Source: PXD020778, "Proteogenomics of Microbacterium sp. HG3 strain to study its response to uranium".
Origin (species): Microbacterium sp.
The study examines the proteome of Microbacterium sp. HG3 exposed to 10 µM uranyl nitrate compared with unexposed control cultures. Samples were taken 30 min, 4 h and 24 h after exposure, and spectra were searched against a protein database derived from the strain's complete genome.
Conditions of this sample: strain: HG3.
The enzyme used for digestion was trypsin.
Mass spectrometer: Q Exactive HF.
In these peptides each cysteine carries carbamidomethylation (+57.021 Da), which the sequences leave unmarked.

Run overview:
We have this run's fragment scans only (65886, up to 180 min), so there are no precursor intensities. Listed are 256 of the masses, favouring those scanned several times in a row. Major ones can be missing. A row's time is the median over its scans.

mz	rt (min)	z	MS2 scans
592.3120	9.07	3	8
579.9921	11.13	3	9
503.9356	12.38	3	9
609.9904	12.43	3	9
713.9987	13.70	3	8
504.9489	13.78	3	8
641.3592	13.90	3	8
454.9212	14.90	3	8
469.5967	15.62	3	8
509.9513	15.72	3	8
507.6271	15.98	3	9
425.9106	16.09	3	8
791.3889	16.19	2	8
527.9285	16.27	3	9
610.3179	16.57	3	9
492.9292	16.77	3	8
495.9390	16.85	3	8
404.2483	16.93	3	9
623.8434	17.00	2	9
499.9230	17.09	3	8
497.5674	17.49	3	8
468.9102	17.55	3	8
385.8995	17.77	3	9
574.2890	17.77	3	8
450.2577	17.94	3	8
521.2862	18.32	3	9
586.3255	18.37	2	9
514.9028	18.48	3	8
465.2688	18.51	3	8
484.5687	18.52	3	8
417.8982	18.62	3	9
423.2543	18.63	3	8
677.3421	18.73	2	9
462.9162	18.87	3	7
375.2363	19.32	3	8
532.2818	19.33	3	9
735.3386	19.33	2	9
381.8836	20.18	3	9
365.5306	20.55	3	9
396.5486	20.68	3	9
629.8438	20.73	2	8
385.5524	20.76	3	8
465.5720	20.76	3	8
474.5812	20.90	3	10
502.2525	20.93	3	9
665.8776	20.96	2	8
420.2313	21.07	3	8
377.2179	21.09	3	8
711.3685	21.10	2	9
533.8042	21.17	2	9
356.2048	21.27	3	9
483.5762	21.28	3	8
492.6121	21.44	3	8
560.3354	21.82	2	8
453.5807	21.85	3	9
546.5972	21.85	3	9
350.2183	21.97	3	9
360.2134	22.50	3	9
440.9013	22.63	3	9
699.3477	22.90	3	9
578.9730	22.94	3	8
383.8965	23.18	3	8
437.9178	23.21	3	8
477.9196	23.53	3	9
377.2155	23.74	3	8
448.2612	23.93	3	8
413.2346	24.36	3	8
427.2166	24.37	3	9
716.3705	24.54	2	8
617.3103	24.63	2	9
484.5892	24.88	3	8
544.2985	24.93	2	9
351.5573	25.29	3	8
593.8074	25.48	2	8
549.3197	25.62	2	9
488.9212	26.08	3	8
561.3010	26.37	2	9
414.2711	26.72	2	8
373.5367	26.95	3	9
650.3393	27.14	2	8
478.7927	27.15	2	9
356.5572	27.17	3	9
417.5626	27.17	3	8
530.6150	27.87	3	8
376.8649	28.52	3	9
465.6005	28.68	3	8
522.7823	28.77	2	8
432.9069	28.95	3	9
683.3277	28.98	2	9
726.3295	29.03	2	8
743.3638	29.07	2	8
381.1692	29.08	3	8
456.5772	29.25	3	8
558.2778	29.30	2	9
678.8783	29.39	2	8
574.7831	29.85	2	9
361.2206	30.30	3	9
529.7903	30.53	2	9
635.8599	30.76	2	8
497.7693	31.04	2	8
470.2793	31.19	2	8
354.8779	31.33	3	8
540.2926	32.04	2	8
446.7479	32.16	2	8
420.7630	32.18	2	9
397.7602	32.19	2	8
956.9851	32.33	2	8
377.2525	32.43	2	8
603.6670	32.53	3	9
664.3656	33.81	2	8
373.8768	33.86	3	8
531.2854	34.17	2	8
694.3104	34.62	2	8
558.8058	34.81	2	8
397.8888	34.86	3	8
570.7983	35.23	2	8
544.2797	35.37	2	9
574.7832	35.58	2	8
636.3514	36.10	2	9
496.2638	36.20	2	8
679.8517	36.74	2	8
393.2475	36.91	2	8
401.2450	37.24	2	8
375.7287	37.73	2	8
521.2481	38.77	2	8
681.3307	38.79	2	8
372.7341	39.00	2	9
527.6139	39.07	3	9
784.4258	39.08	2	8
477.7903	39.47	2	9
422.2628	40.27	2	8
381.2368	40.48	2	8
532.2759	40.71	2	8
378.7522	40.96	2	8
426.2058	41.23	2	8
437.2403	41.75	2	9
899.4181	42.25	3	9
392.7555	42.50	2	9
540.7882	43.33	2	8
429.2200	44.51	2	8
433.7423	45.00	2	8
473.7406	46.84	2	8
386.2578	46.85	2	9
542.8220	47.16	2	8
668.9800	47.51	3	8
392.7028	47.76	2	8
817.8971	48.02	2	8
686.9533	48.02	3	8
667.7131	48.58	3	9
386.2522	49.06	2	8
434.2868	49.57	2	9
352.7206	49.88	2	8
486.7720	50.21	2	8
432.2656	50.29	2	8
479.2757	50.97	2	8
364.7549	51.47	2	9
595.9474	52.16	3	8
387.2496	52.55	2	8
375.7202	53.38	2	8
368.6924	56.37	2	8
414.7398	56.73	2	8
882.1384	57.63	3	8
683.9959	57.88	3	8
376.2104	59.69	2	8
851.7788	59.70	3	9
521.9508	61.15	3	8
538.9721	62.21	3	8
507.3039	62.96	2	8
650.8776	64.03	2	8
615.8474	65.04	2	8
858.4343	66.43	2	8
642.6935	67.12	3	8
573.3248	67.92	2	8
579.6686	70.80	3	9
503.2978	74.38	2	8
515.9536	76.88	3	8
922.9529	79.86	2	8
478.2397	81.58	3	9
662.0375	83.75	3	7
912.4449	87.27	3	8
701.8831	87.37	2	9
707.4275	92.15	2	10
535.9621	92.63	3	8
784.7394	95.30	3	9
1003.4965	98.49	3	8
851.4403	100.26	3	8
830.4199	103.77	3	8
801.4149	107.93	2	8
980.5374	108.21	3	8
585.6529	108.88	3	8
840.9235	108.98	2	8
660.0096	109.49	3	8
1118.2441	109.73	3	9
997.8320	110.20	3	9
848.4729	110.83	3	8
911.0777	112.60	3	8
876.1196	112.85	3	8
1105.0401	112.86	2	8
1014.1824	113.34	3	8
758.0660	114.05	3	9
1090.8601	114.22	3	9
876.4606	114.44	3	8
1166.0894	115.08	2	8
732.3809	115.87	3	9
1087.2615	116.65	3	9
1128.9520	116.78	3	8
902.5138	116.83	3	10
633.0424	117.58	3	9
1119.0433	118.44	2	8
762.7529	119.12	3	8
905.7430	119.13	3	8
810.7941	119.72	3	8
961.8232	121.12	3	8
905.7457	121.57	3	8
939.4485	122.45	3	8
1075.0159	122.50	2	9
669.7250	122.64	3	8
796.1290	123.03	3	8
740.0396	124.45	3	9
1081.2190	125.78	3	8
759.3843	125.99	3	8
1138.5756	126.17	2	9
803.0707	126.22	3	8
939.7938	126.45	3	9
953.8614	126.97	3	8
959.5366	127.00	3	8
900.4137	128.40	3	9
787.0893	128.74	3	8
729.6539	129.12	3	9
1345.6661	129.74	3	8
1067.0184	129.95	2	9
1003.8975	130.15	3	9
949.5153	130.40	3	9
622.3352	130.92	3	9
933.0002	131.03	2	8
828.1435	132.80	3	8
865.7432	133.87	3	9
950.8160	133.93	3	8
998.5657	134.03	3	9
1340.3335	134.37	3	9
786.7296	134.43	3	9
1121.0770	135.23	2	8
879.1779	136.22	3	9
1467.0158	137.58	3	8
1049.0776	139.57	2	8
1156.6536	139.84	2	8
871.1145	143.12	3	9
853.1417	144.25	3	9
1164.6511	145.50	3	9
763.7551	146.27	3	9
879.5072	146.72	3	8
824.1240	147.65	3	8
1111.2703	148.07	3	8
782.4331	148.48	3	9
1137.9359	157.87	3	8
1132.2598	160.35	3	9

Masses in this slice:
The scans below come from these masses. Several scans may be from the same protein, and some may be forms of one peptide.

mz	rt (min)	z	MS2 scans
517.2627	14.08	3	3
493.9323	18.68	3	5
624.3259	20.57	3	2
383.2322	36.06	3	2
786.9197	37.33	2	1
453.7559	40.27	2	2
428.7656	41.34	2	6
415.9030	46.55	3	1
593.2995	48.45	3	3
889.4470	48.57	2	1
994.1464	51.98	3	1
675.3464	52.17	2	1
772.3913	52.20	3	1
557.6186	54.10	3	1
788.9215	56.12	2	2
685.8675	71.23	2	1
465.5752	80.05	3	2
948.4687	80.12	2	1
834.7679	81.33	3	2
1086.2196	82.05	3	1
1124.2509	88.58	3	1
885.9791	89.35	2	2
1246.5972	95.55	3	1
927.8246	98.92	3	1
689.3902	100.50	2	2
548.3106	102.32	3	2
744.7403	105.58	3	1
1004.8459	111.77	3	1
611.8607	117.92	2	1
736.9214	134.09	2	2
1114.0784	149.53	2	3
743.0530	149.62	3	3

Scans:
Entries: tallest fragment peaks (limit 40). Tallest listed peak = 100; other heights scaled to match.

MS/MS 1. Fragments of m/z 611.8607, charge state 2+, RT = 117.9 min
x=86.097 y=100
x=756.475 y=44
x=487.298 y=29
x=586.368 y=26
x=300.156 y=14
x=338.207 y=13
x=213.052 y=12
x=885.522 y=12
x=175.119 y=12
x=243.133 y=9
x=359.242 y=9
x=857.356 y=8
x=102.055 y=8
Peak labels: 86.097 is Imm-L/I, 102.055 is Imm-E, 175.119 is y1, 243.133 is internal LE, 300.156 is internal LEG, 338.207 is b3, 359.242 is y3, 487.298 is y4, 586.368 is y5, 756.475 is y7, 885.522 is y8
Best candidate: (-17.03)-QILEGLVQIAR
Estimated confidence: 99%

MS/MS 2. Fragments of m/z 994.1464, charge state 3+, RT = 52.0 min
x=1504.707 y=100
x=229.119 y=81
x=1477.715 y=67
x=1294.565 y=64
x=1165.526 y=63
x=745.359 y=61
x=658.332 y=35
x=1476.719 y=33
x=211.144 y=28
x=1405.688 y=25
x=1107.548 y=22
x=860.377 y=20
Peak labels: 211.144 is internal PI, 229.119 is b2, 658.332 is y6, 745.359 is y7, 860.377 is y8, 1165.526 is y11, 1294.565 is y12, 1405.688 is b13, 1476.719 is b14, 1504.707 is y14
Best candidate: VEITAHNHGFAVEAPIEGTFDSPHGYGK
Estimated confidence: 90%

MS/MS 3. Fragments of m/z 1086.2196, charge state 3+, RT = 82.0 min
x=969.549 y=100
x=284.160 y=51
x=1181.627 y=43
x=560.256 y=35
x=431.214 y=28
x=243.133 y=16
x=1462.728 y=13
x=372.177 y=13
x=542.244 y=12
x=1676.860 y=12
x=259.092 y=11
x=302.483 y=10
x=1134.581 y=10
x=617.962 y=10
Peak labels: 243.133 is internal LE, 259.092 is internal EE, 284.160 is b3-H2O, 372.177 is internal LEE, 431.214 is b4, 542.244 is b5-H2O, 560.256 is b5, 969.549 is y9, 1181.627 is y11, 1462.728 is y14
Best candidate: STLEEVGEADVVLHVVDGSHPDPAGQLQTVR isolated at M+2
Estimated confidence: 60%

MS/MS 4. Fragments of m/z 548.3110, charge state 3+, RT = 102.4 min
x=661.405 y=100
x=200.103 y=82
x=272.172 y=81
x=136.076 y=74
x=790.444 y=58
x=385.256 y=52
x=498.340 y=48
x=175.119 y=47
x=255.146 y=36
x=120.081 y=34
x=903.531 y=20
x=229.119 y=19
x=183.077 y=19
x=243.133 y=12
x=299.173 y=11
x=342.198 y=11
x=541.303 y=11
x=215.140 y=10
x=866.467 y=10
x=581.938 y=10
Peak labels: 136.076 is Imm-Y, 175.119 is y1, 183.077 is b2-NH3, 200.103 is b2, 215.140 is internal EL-CO, 229.119 is internal VE, 243.133 is internal EL, 255.146 is y2-NH3, 272.172 is y2, 299.173 is b3, 385.256 is y3, 498.340 is y4, 541.303 is b5, 661.405 is y5, 790.444 is y6, 903.531 is y7
Best candidate: AQVELAQLEYLLPR
Estimated confidence: 99%

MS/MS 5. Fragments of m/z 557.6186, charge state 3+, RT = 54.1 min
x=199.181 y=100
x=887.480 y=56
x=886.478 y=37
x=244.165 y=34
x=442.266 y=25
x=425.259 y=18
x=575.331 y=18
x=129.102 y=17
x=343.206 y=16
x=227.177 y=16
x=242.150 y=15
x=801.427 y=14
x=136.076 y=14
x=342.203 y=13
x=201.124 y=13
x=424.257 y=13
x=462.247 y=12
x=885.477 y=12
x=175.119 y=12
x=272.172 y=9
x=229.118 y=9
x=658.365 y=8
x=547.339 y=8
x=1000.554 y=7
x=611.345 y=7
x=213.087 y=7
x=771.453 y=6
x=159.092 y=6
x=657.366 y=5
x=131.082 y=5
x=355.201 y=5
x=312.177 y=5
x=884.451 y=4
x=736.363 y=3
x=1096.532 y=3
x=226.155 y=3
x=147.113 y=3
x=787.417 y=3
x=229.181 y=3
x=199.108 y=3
Peak labels: 159.092 is Imm-W, 175.119 is y1, 312.177 is y2, 425.259 is y3, 462.247 is b4, 547.339 is a5, 575.331 is b5, 611.345 is y4, 787.417 is b7, 884.451 is y7, 1096.532 is y9
Best candidate: RFSALPDSADWLHR
Estimated confidence: 99%

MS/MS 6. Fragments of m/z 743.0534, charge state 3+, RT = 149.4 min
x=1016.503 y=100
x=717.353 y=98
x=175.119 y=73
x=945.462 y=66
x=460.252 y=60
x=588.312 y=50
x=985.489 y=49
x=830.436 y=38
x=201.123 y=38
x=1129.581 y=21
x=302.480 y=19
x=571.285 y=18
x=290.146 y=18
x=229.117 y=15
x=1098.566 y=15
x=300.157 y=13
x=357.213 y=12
Peak labels: 175.119 is y1, 201.123 is b2, 229.117 is internal DL, 290.146 is y2, 300.157 is internal GIE, 357.213 is b4, 460.252 is y4, 571.285 is y5-NH3, 588.312 is y5, 717.353 is y6, 830.436 is y7, 945.462 is y8, 985.489 is b10, 1016.503 is y9, 1098.566 is b11, 1129.581 is y10
Best candidate: LSVGIEDVGDLIADLEQGLDR
Estimated confidence: 99%

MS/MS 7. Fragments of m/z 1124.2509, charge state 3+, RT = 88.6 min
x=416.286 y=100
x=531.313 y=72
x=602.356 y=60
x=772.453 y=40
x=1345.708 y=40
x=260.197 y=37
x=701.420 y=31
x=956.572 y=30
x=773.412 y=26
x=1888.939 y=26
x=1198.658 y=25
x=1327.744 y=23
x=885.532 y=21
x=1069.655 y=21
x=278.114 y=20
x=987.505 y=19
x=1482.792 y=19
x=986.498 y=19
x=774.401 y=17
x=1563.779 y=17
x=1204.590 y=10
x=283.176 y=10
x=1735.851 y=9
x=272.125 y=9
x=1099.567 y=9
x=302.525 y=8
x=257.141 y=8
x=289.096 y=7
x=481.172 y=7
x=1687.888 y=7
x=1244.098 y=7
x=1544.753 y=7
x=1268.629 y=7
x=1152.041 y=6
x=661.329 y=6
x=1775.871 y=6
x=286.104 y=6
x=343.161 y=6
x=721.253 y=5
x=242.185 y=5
Peak labels: 242.185 is y2-H2O, 260.197 is y2, 272.125 is internal N(+0.98)GV, 278.114 is b2, 283.176 is internal GPK, 343.161 is internal VAN(+0.98)G, 416.286 is y4, 531.313 is y5, 602.356 is y6, 661.329 is b6, 701.420 is y7, 772.453 is y8, 885.532 is y9, 956.572 is y10, 986.498 is b9, 987.505 is b9+i, 1069.655 is y11, 1099.567 is b10, 1198.658 is b11, 1327.744 is y13, 1345.708 is b12, 1482.792 is b13, 1687.888 is y17, 1888.939 is y20
Best candidate: YNTGPKPLDLVFHGGSGSTDEEIALAVAN(+0.98)GVIK
Estimated confidence: 99%

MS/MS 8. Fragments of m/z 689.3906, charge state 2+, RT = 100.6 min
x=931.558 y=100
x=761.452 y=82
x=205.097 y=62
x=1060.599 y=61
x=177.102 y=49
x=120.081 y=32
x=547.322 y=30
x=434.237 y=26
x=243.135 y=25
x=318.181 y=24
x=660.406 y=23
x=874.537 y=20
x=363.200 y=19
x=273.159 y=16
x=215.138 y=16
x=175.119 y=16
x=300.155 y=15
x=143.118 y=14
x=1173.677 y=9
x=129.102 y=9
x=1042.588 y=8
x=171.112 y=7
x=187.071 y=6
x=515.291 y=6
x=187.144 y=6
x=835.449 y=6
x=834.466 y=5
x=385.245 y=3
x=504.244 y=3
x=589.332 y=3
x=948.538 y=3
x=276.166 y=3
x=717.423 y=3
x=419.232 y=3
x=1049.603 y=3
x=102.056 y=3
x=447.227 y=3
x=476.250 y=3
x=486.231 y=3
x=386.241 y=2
Peak labels: 102.056 is Imm-E, 120.081 is Imm-F, 143.118 is internal GI-CO, 171.112 is internal GI, 175.119 is y1, 177.102 is a2, 187.071 is internal EG, 187.144 is internal IT-CO, 205.097 is b2, 215.138 is internal IT, 243.135 is internal IE, 276.166 is y2, 300.155 is internal IEG, 318.181 is b3, 363.200 is y3, 385.245 is internal GITL, 419.232 is a4, 434.237 is y4, 447.227 is b4, 476.250 is a5, 486.231 is b5-H2O, 504.244 is b5, 547.322 is y5, 660.406 is y6, 761.452 is y7, 874.537 is y8, 931.558 is y9, 1042.588 is y10-H2O, 1060.599 is y10, 1173.677 is y11
Best candidate: GFIEGITLLASTR
Estimated confidence: 50%
Close rivals: GFLEGITLLASTR (50%)
Mass alone cannot separate the I and L versions.

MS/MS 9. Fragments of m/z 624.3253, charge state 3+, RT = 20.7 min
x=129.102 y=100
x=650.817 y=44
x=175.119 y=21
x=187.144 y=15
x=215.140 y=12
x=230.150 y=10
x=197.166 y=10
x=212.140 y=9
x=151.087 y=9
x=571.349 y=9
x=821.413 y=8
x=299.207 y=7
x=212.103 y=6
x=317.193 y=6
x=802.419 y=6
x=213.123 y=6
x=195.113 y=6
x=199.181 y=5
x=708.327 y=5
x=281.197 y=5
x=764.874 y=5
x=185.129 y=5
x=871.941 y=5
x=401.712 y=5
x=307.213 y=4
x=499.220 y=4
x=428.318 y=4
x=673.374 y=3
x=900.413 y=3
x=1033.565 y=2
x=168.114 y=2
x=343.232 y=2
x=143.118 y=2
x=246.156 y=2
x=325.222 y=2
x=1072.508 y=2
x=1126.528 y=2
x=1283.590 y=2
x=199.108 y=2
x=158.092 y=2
Peak labels: 158.092 is y1-NH3, 175.119 is y1, 187.144 is internal TL-CO, 212.103 is internal PN, 212.140 is b2-H2O, 213.123 is b2-NH3, 215.140 is internal TL, 230.150 is b2, 246.156 is y2, 317.193 is y3, 325.222 is b3-H2O, 343.232 is b3, 401.712 is y7^2, 571.349 is b5, 650.817 is y12^2, 673.374 is y6, 708.327 is y13^2, 764.874 is y14^2, 802.419 is y7, 821.413 is y15^2, 871.941 is y16^2, 900.413 is y8-NH3, 1072.508 is y10-NH3, 1283.590 is y12-NH3
Best candidate: KTLIDPNATDEAREAAR
Estimated confidence: 99%

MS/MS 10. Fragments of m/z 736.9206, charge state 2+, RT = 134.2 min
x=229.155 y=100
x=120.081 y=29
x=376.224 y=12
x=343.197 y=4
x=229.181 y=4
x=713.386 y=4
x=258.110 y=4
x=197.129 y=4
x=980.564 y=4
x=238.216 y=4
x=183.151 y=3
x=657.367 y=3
Peak labels: 120.081 is Imm-F, 229.155 is y2, 258.110 is b3, 343.197 is internal AVTA, 376.224 is y3, 713.386 is b8
Best candidate: AEGIAVTAIATVFPL
Estimated confidence: 90%

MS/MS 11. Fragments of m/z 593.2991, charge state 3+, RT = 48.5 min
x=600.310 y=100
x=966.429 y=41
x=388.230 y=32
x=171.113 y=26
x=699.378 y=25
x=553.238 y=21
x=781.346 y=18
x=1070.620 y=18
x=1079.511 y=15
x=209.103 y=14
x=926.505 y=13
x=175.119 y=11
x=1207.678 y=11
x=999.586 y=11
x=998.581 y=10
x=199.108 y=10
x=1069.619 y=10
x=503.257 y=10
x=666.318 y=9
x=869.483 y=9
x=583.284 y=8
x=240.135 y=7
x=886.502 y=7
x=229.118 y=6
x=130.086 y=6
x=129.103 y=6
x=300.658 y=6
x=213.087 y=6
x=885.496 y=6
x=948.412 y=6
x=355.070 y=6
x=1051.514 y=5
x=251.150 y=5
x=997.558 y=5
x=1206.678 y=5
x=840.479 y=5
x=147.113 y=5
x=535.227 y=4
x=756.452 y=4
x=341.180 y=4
Peak labels: 171.113 is internal GL, 175.119 is y1, 209.103 is b2, 213.087 is internal PD, 229.118 is internal ID, 300.658 is y5^2, 388.230 is y3, 503.257 is y4, 535.227 is b6-H2O, 553.238 is b6, 583.284 is y5-NH3, 600.310 is y5, 666.318 is b7, 699.378 is y6, 781.346 is b8, 869.483 is y8, 926.505 is y9, 948.412 is b11-H2O, 966.429 is b11, 1051.514 is a12, 1079.511 is b12
Best candidate: HADGTAIDAGGLVPDVNR
Estimated confidence: 99%

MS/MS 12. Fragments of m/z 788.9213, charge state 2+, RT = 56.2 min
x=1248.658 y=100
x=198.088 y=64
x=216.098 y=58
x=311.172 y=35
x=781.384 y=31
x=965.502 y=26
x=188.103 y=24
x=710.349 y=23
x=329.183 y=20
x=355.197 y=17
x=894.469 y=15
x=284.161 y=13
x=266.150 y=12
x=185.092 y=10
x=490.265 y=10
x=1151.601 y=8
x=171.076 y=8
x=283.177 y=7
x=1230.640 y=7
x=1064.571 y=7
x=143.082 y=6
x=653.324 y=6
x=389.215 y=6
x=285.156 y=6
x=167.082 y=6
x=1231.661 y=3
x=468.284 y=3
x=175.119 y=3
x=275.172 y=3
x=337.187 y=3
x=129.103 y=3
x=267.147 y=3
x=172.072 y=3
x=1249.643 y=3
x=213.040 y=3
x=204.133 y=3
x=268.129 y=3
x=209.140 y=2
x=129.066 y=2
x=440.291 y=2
Peak labels: 129.066 is internal AG, 129.103 is y1-H2O, 167.082 is internal PS-H2O, 185.092 is internal PS, 188.103 is a2, 198.088 is b2-H2O, 204.133 is y2, 216.098 is b2, 266.150 is internal PSV-H2O, 275.172 is y3, 284.161 is internal PSV, 311.172 is b3-H2O, 329.183 is b3, 355.197 is internal PSVA, 389.215 is y4, 468.284 is internal PSVAI, 490.265 is y5, 653.324 is y6, 710.349 is y7, 781.384 is y8, 894.469 is y9, 965.502 is y10, 1064.571 is y11, 1151.601 is y12, 1230.640 is y13-H2O, 1248.658 is y13
Best candidate: NTIPSVAIAGYTNAGK
Estimated confidence: 99%

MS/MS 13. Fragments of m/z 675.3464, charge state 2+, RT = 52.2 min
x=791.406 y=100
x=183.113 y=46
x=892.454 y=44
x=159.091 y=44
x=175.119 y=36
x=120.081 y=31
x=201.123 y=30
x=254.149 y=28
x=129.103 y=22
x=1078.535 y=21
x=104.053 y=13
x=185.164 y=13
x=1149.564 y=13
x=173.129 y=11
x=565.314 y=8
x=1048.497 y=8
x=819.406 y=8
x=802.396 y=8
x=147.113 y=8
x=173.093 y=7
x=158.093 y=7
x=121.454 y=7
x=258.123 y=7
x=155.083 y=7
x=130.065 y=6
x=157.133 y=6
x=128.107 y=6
Peak labels: 155.083 is internal TA-H2O, 158.093 is y1-NH3, 159.091 is Imm-W, 173.093 is internal TA, 173.129 is a2, 175.119 is y1, 183.113 is b2-H2O, 201.123 is b2, 254.149 is b3-H2O, 258.123 is internal AW, 565.314 is y5, 791.406 is y7, 892.454 is y8, 1078.535 is y9, 1149.564 is y10
Best candidate: VTAWTPEYVAGR
Estimated confidence: 99%

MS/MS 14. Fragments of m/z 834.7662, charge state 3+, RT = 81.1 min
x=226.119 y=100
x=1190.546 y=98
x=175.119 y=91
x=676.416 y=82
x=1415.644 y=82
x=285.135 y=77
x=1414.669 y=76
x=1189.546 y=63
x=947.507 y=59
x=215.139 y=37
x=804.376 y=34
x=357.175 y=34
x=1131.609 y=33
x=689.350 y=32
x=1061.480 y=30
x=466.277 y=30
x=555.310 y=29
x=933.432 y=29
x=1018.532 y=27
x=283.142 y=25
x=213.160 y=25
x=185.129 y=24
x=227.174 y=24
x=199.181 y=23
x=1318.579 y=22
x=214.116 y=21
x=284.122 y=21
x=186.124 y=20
Peak labels: 175.119 is y1, 215.139 is a2, 357.175 is b3, 555.310 is b5, 689.350 is y6, 804.376 is y7, 933.432 is y8, 1061.480 is y9, 1189.546 is y11, 1190.546 is y11+i, 1414.669 is y13
Best candidate: LENVVLVGVYPQGAQEDAENSLR isolated at M+2
Estimated confidence: 85%
Close rivals: LENVVLVGVYPQ(+0.98)GAQEDAENSLR isolated at M+1 (5%)
A deamidated peptide is hard to tell from a heavier isotope of the unmodified one.

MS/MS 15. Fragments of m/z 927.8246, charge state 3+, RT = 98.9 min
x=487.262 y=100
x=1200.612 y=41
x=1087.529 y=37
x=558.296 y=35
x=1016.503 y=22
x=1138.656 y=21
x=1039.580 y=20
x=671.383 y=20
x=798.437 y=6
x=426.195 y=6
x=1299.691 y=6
Peak labels: 487.262 is y4, 558.296 is y5, 671.383 is y6, 798.437 is b7, 1016.503 is y9, 1039.580 is b10, 1087.529 is y10, 1138.656 is b11, 1200.612 is y11, 1299.691 is y12
Best candidate: AQELKDIVAAVGADTVIADTELAPSQR
Estimated confidence: 90%

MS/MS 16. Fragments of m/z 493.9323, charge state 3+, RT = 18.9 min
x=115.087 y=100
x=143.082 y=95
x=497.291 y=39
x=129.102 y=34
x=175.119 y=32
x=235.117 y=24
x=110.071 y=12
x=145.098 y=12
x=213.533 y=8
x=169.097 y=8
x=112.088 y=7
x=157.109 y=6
Peak labels: 110.071 is Imm-H, 112.088 is Imm-R-NH3, 115.087 is a2, 143.082 is b2, 157.109 is y1-H2O, 175.119 is y1, 235.117 is internal PH, 497.291 is y8^2
Best candidate: AAATGDPHAIRFPR
Estimated confidence: 60%

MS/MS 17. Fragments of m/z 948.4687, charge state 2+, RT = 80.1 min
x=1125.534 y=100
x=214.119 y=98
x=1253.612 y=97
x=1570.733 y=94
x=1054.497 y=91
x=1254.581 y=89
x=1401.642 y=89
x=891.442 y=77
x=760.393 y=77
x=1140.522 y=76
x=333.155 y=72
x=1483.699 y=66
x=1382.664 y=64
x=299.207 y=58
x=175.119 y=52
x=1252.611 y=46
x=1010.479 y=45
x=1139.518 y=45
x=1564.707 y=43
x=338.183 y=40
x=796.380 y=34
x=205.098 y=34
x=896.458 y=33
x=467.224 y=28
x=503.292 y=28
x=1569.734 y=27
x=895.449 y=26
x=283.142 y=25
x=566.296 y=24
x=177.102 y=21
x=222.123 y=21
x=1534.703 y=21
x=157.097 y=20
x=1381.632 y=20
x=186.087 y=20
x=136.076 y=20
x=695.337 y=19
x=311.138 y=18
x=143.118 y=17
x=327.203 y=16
Peak labels: 136.076 is Imm-Y, 157.097 is b2, 175.119 is y1, 214.119 is b3, 299.207 is a4, 327.203 is b4, 338.183 is y2, 467.224 is y3, 566.296 is y4, 695.337 is y5, 796.380 is y6, 895.449 is y7, 1010.479 is y8, 1139.518 is y9, 1252.611 is y10, 1381.632 is y11, 1569.734 is y13
Best candidate: VGGLSTELEDVTEVEYR
Estimated confidence: 99%
Looks chimeric with: FGQYFEAYMGAESIQR, 2+, precursor 948.93. Ions: 205.098 is b2, 333.155 is b3, 503.292 is y4, 760.393 is y7, 891.442 is y8, 1054.497 is y9, 1125.534 is y10, 1254.581 is y11, 1401.642 is y12, 1564.707 is y13

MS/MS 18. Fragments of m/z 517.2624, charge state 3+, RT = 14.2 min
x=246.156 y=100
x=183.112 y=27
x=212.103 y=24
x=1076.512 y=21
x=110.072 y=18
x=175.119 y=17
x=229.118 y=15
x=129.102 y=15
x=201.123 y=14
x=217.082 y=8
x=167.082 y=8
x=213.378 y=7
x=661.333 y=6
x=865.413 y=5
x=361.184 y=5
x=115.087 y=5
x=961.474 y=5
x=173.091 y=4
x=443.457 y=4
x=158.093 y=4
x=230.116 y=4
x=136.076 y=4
Peak labels: 110.072 is Imm-H, 158.093 is y1-NH3, 175.119 is y1, 201.123 is a2, 212.103 is internal PN, 229.118 is b2, 246.156 is y2, 361.184 is y3, 661.333 is y11^2
Best candidate: LDPNVHEIRDDAR
Estimated confidence: 90%

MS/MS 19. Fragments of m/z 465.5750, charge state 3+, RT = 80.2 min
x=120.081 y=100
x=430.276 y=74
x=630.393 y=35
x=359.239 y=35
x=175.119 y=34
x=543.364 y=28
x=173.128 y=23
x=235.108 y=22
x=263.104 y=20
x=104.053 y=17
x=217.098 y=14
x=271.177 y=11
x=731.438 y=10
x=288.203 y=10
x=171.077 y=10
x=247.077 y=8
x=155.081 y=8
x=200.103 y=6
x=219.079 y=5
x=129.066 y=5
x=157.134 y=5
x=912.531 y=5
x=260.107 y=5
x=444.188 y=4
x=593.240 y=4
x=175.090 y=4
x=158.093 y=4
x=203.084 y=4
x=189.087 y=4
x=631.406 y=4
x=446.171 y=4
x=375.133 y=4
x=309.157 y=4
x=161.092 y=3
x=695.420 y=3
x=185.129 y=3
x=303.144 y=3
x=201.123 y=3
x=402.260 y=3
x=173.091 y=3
Peak labels: 104.053 is Imm-M, 120.081 is Imm-F, 129.066 is internal AG, 155.081 is internal AT-H2O, 157.134 is internal LA-CO, 158.093 is y1-NH3, 161.092 is internal TS-CO, 171.077 is internal TS-H2O, 173.091 is internal AT, 173.128 is internal SL-CO, 175.090 is internal MA-CO, 175.119 is y1, 185.129 is internal LA, 189.087 is internal TS, 200.103 is internal AGA, 201.123 is internal SL, 203.084 is internal MA, 219.079 is internal DM-CO, 235.108 is a2, 247.077 is internal DM, 260.107 is internal MAG, 263.104 is b2, 271.177 is y2-NH3, 288.203 is y2, 359.239 is y3, 375.133 is internal DMAG, 430.276 is y4, 543.364 is y5, 593.240 is b6, 630.393 is y6, 731.438 is y7, 912.531 is y10-H2O
Best candidate: FDMAGAATSLAAIR
Estimated confidence: 50%
Close rivals: FDMAGAATSLAALR (50%)
Mass alone cannot separate the I and L versions.

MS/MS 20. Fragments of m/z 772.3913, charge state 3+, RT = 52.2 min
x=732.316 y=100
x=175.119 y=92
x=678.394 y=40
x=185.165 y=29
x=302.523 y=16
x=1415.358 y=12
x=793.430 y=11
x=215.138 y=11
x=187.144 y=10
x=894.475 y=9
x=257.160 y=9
Peak labels: 175.119 is y1, 187.144 is internal TL-CO, 215.138 is internal TL, 257.160 is y2-NH3, 678.394 is y6, 732.316 is b6, 793.430 is y7, 894.475 is y8
Best candidate: RTETEDGRVYTLTDTVGFVR
Estimated confidence: 90%

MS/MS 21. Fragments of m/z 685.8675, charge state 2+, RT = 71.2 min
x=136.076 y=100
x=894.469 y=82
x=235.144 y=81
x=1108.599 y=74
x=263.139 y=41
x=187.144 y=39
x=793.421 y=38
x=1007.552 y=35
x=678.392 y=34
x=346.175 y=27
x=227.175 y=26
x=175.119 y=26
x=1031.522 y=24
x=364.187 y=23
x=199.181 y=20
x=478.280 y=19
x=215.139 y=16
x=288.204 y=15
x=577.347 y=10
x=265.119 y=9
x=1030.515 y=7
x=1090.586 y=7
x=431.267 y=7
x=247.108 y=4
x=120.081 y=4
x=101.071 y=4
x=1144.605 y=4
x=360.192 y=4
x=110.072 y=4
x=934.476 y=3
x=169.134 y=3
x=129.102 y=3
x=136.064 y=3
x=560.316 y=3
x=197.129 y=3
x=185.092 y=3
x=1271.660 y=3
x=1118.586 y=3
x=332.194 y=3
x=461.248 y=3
Compared with scan 20, the neutral mass is about 944.43 Da lighter. Shared peaks include that scan's y1, y6, y7 and y8.
Peak labels: 120.081 is Imm-F, 136.076 is Imm-Y, 175.119 is y1, 187.144 is internal TL-CO, 197.129 is internal TL-H2O, 215.139 is internal TL, 235.144 is a2, 247.108 is internal YT-H2O, 263.139 is b2, 265.119 is internal YT, 346.175 is b3-H2O, 364.187 is b3, 461.248 is y4-NH3, 478.280 is y4, 577.347 is y5, 678.392 is y6, 793.421 is y7, 894.469 is y8, 1007.552 is y9, 1090.586 is y10-H2O, 1108.599 is y10, 1271.660 is y11
Best candidate: VYTLTDTVGFVR
Estimated confidence: 75%
Close rivals: VYTITDTVGFVR (25%)
Mass alone cannot separate the I and L versions.

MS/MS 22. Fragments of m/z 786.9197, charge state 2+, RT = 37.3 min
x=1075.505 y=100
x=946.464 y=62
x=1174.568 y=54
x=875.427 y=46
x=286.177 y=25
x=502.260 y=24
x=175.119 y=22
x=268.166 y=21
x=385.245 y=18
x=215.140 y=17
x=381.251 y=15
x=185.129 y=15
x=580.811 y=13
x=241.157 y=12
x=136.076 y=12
Peak labels: 175.119 is y1, 185.129 is b2, 215.140 is internal TL, 268.166 is b3-H2O, 286.177 is b3, 381.251 is b4-H2O, 385.245 is internal ATLV, 502.260 is y4, 875.427 is y9, 946.464 is y10, 1075.505 is y11, 1174.568 is y12
Best candidate: IATLVEASGASAPTER
Estimated confidence: 90%

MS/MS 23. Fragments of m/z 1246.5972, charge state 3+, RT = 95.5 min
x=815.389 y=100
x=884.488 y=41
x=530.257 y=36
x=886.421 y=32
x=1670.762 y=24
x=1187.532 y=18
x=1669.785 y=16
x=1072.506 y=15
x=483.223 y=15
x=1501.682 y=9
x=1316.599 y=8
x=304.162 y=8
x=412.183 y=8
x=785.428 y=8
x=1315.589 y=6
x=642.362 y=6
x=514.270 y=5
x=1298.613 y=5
Peak labels: 304.162 is y2, 412.183 is internal PAQD, 483.223 is internal PAQDA, 530.257 is y4, 785.428 is b6, 815.389 is y7, 884.488 is b7, 886.421 is y8, 1072.506 is y9, 1187.532 is y10, 1315.589 is y11, 1316.599 is y11+i, 1501.682 is y12
Best candidate: IEKDLWVPAQDALNADGETPAWQDWAPSTPEER isolated at M+2
Estimated confidence: 85%

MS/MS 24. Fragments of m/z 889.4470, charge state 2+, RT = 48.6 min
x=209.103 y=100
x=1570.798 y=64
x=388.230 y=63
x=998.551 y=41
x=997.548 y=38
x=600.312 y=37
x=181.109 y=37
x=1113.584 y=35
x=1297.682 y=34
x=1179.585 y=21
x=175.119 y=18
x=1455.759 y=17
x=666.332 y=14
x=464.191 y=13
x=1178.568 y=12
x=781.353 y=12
Same neutral mass as scan 11, at another charge and at about the same time. The peaks in common include that scan's b2, b7, b8, y1, y3 and y5.
Peak labels: 175.119 is y1, 181.109 is a2, 209.103 is b2, 388.230 is y3, 464.191 is b5-H2O, 600.312 is y5, 666.332 is b7, 781.353 is b8, 997.548 is y10, 998.551 is y10+i, 1178.568 is b13
Best candidate: HADGTAIDAGGLVPDVNR
Estimated confidence: 90%

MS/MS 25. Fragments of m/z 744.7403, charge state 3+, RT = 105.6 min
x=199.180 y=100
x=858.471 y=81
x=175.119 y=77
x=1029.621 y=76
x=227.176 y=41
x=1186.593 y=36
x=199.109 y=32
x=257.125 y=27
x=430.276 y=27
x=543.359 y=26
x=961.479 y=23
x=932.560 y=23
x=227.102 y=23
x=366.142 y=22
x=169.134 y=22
Peak labels: 175.119 is y1, 199.109 is internal PE-CO, 199.180 is internal LL-CO, 227.102 is internal PE, 227.176 is internal LL, 257.125 is b3, 430.276 is y4, 543.359 is y5, 932.560 is y8, 1029.621 is y9, 1186.593 is b12-NH3
Best candidate: QGASGFLLKDADPEFLLAAIR
Estimated confidence: 90%

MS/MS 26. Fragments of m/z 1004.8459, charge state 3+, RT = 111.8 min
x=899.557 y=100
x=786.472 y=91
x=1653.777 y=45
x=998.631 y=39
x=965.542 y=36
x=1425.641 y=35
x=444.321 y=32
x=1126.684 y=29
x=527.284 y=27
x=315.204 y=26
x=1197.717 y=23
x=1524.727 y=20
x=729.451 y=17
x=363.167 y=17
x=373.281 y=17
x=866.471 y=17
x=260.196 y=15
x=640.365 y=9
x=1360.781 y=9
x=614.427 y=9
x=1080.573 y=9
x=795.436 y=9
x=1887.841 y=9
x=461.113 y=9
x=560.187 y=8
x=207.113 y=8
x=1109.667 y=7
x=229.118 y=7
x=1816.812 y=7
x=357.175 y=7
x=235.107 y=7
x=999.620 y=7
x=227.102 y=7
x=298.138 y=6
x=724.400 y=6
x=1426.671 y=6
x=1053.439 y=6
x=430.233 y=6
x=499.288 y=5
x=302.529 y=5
Peak labels: 207.113 is internal YA-CO, 229.118 is internal LD, 235.107 is internal YA, 260.196 is y2, 357.175 is internal IGDA, 363.167 is internal YAQ, 373.281 is y3, 444.321 is y4, 614.427 is y6, 729.451 is y7, 786.472 is y8, 899.557 is y9, 998.631 is y10, 1109.667 is y11-NH3, 1126.684 is y11, 1197.717 is y12, 1360.781 is y13
Best candidate: AAAVTLHAELDDEDAEYAQVIGDAVALIK isolated at M+1
Estimated confidence: 90%

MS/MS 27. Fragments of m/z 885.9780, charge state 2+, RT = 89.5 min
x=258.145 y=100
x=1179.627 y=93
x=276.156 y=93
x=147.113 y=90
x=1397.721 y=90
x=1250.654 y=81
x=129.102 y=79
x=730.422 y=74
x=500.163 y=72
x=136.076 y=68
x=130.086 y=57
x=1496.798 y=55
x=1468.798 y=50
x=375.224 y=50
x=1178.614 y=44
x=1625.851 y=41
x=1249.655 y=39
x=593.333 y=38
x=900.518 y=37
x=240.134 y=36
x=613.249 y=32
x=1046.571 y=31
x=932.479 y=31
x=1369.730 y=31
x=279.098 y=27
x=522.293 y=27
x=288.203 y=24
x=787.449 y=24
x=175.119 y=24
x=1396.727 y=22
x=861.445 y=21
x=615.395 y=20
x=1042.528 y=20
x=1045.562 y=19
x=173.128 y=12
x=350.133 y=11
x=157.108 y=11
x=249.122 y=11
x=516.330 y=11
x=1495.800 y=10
Peak labels: 129.102 is y1-H2O, 130.086 is y1-NH3, 136.076 is Imm-Y, 147.113 is y1, 258.145 is y2-H2O, 276.156 is y2, 279.098 is internal YD, 350.133 is internal YDA, 375.224 is y3, 516.330 is b4, 522.293 is y4, 593.333 is y5, 615.395 is b5, 730.422 is b6, 787.449 is b7, 900.518 is b8, 1046.571 is b9-NH3, 1178.614 is b10, 1249.655 is b11, 1396.727 is b12, 1495.800 is b13
Best candidate: RFIVVDGLYDAFVEK
Estimated confidence: 99%

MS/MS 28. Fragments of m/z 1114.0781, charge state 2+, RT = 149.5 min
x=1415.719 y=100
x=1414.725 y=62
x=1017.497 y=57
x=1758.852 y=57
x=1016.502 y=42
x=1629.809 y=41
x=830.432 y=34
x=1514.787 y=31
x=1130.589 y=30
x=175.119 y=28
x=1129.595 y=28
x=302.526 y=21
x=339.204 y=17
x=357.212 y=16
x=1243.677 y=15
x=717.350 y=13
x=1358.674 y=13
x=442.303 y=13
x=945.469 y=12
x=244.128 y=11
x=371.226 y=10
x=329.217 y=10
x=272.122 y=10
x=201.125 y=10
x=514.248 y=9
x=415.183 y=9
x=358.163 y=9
Same neutral mass as scan 6, in a different charge state and at about the same time. Recurring here: scan 6's b2, b4, y1, y6, y7, y8, y9 and y10.
Peak labels: 175.119 is y1, 201.125 is b2, 244.128 is internal SVG, 329.217 is a4, 339.204 is b4-H2O, 357.212 is b4, 358.163 is internal IED, 415.183 is internal GIED, 717.350 is y6, 830.432 is y7, 945.469 is y8, 1016.502 is y9, 1129.595 is y10, 1414.725 is y13, 1415.719 is y13+i
Best candidate: LSVGIEDVGDLIADLEQGLDR
Estimated confidence: 90%

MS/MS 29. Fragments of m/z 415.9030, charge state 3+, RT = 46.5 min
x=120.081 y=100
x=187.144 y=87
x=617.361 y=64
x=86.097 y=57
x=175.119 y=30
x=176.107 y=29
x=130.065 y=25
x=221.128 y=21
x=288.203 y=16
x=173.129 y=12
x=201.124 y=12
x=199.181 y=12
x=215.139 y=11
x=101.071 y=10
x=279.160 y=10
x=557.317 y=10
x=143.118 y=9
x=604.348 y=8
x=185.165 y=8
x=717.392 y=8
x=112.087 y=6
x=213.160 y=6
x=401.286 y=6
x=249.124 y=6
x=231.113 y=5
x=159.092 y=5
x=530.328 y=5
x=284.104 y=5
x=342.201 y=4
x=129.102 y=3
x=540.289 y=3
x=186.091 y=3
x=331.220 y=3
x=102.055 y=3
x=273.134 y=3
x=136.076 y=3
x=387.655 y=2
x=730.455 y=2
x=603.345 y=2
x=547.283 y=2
Peak labels: 86.097 is Imm-L/I, 102.055 is Imm-E, 112.087 is Imm-R-NH3, 120.081 is Imm-F, 175.119 is y1, 221.128 is a2, 231.113 is b2-H2O, 249.124 is b2, 279.160 is y4^2, 331.220 is y2, 342.201 is internal LLD, 540.289 is y4-NH3, 557.317 is y4
Best candidate: FTVLLDPERR
Estimated confidence: 90%

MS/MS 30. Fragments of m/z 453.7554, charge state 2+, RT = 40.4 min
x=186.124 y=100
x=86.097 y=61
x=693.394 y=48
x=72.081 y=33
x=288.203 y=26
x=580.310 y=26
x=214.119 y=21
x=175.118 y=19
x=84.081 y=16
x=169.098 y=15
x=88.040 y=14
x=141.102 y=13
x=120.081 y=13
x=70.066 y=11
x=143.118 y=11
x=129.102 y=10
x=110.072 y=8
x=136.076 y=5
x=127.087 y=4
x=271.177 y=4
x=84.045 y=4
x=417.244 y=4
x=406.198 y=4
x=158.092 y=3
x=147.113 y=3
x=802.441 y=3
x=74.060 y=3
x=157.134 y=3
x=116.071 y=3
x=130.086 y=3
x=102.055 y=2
Peak labels: 72.081 is Imm-V, 84.045 is Imm-E-H2O, 86.097 is Imm-L/I, 102.055 is Imm-E, 136.076 is Imm-Y, 158.092 is y1-NH3, 175.118 is y1, 186.124 is a2, 214.119 is b2, 271.177 is y2-NH3, 288.203 is y2, 406.198 is internal LYE, 417.244 is y3, 580.310 is y4, 693.394 is y5
Best candidate: NVLYEIR
Estimated confidence: 99%

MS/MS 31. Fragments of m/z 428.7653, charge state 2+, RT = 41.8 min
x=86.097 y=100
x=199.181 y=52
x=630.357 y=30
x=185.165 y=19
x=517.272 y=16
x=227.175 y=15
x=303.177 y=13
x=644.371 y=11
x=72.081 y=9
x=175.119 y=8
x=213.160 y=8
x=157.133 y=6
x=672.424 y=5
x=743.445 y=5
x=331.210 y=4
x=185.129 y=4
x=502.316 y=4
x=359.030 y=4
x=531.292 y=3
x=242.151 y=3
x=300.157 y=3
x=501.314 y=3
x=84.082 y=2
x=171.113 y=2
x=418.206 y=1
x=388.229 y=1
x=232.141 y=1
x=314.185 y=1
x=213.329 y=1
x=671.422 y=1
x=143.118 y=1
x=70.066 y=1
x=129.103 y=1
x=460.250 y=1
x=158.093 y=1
Peak labels: 72.081 is Imm-V, 86.097 is Imm-L/I, 143.118 is internal LG-CO, 158.093 is y1-NH3, 171.113 is internal LG, 175.119 is y1, 199.181 is a2, 227.175 is b2, 232.141 is y2, 300.157 is internal LGE, 314.185 is y3-NH3, 331.210 is y3, 460.250 is y4, 517.272 is y5, 630.357 is y6, 743.445 is y7
Best candidate: LILGEVGR
Estimated confidence: 99%

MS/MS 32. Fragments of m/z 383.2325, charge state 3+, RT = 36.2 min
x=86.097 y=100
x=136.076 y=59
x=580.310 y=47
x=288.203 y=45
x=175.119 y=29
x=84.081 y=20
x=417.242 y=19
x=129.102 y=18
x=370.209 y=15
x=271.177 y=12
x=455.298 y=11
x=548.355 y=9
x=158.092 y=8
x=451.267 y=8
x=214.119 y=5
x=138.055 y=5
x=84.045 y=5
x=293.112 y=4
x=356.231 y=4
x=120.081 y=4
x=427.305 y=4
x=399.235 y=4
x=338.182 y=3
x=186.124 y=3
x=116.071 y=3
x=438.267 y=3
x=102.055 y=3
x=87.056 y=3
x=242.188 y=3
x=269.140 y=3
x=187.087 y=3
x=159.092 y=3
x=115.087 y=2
Relative to scan 30, the neutral mass is about 241.18 Da heavier. Recurring here: scan 30's y1, y2, y3 and y4. Moved by the same mass: scan 30's b2 to 455.298 (b4 here).
Peak labels: 84.045 is Imm-E-H2O, 84.081 is Imm-K-NH3, 86.097 is Imm-L/I, 87.056 is Imm-N, 102.055 is Imm-E, 136.076 is Imm-Y, 158.092 is y1-NH3, 175.119 is y1, 186.124 is internal NV-CO, 214.119 is internal NV, 242.188 is b2, 271.177 is y2-NH3, 288.203 is y2, 293.112 is internal YE, 356.231 is b3, 399.235 is y3-H2O, 417.242 is y3, 427.305 is a4, 438.267 is b4-NH3, 455.298 is b4, 580.310 is y4
Best candidate: LKNVLYEIR
Estimated confidence: 98%

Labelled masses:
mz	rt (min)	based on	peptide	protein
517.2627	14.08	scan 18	LDPNVHEIRDDAR	Pyridoxal phosphate-dependent aminotransferase (A0ACD4B2R4)
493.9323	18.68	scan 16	AAATGDPHAIRFPR (uncertain)	-
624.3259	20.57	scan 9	KTLIDPNATDEAREAAR	-
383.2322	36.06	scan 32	LKNVLYEIR	Pyridoxal phosphate-dependent aminotransferase (A0ACD4B2R4)
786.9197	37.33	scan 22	IATLVEASGASAPTER	-
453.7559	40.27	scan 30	NVLYEIR	Pyridoxal phosphate-dependent aminotransferase (A0ACD4B2R4)
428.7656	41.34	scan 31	LILGEVGR	-
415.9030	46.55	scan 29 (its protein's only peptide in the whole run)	FTVLLDPERR	DNA/RNA non-specific endonuclease (A0ACD4B4K1) (rests on one peptide)
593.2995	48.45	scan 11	HADGTAIDAGGLVPDVNR	SDR family NAD(P)-dependent oxidoreductase (A0AAD3X088)
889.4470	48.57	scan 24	HADGTAIDAGGLVPDVNR	SDR family NAD(P)-dependent oxidoreductase (A0AAD3X088)
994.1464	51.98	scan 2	VEITAHNHGFAVEAPIEGTFDSPHGYGK	-
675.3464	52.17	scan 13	VTAWTPEYVAGR	-
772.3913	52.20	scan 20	RTETEDGRVYTLTDTVGFVR	hflX
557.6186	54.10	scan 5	RFSALPDSADWLHR	SDR family NAD(P)-dependent oxidoreductase (A0AAD3X088)
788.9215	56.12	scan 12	NTIPSVAIAGYTNAGK	hflX
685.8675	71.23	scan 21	VYTLTDTVGFVR (I or L uncertain)	hflX
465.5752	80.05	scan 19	FDMAGAATSLAAIR (I or L uncertain)	pepA
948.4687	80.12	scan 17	VGGLSTELEDVTEVEYR	hflX
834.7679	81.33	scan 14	LENVVLVGVYPQGAQEDAENSLR isolated at M+2	hflX
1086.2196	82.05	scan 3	STLEEVGEADVVLHVVDGSHPDPAGQLQTVR isolated at M+2 (uncertain)	hflX, if the peptide is right
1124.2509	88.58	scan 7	YNTGPKPLDLVFHGGSGSTDEEIALAVAN(+0.98)GVIK	-
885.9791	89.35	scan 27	RFIVVDGLYDAFVEK	-
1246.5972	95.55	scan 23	IEKDLWVPAQDALNADGETPAWQDWAPSTPEER isolated at M+2	-
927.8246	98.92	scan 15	AQELKDIVAAVGADTVIADTELAPSQR	hflX
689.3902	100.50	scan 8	GFIEGITLLASTR (I or L uncertain)	Pyridoxal phosphate-dependent aminotransferase (A0ACD4B2R4)
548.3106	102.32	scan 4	AQVELAQLEYLLPR	hflX
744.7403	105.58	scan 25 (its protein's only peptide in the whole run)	QGASGFLLKDADPEFLLAAIR	Response regulator transcription factor (A0ACD4B8T5) (rests on one peptide)
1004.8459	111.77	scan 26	AAAVTLHAELDDEDAEYAQVIGDAVALIK isolated at M+1	pepA
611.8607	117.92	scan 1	(-17.03)-QILEGLVQIAR	Pyridoxal phosphate-dependent aminotransferase (A0ACD4B2R4)
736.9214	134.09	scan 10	AEGIAVTAIATVFPL	-
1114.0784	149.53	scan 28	LSVGIEDVGDLIADLEQGLDR	-
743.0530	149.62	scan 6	LSVGIEDVGDLIADLEQGLDR	-

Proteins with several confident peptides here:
- Scans 1, 8, 18, 30 and 32: 5 peptides of Pyridoxal phosphate-dependent aminotransferase (NMQ05_11260, A0ACD4B2R4, Microbacterium maritypicum). These scans cover residues 13-21, 192-202, 267-279 and 342-354 of its 408 residues.
- Scans 4, 12, 14, 15, 17, 20 and 21: 7 peptides of GTPase HflX (hflX, A0AAD3X4J4, Microbacterium maritypicum). These scans cover residues 63-79, 83-105, 140-166, 199-212, 280-295 and 323-342 of its 503 residues. Scan 3 may belong here too.
- Scans 5, 11 and 24: 2 peptides of SDR family NAD(P)-dependent oxidoreductase (F6W70_11060, A0AAD3X088, Microbacterium maritypicum). These scans cover residues 191-204 and 329-346 of its 506 residues.
- Scans 19 and 26: 2 peptides of Probable cytosol aminopeptidase (pepA, A0AAJ5VE59, Microbacterium maritypicum). These scans cover residues 139-167 and 267-280 of its 490 residues.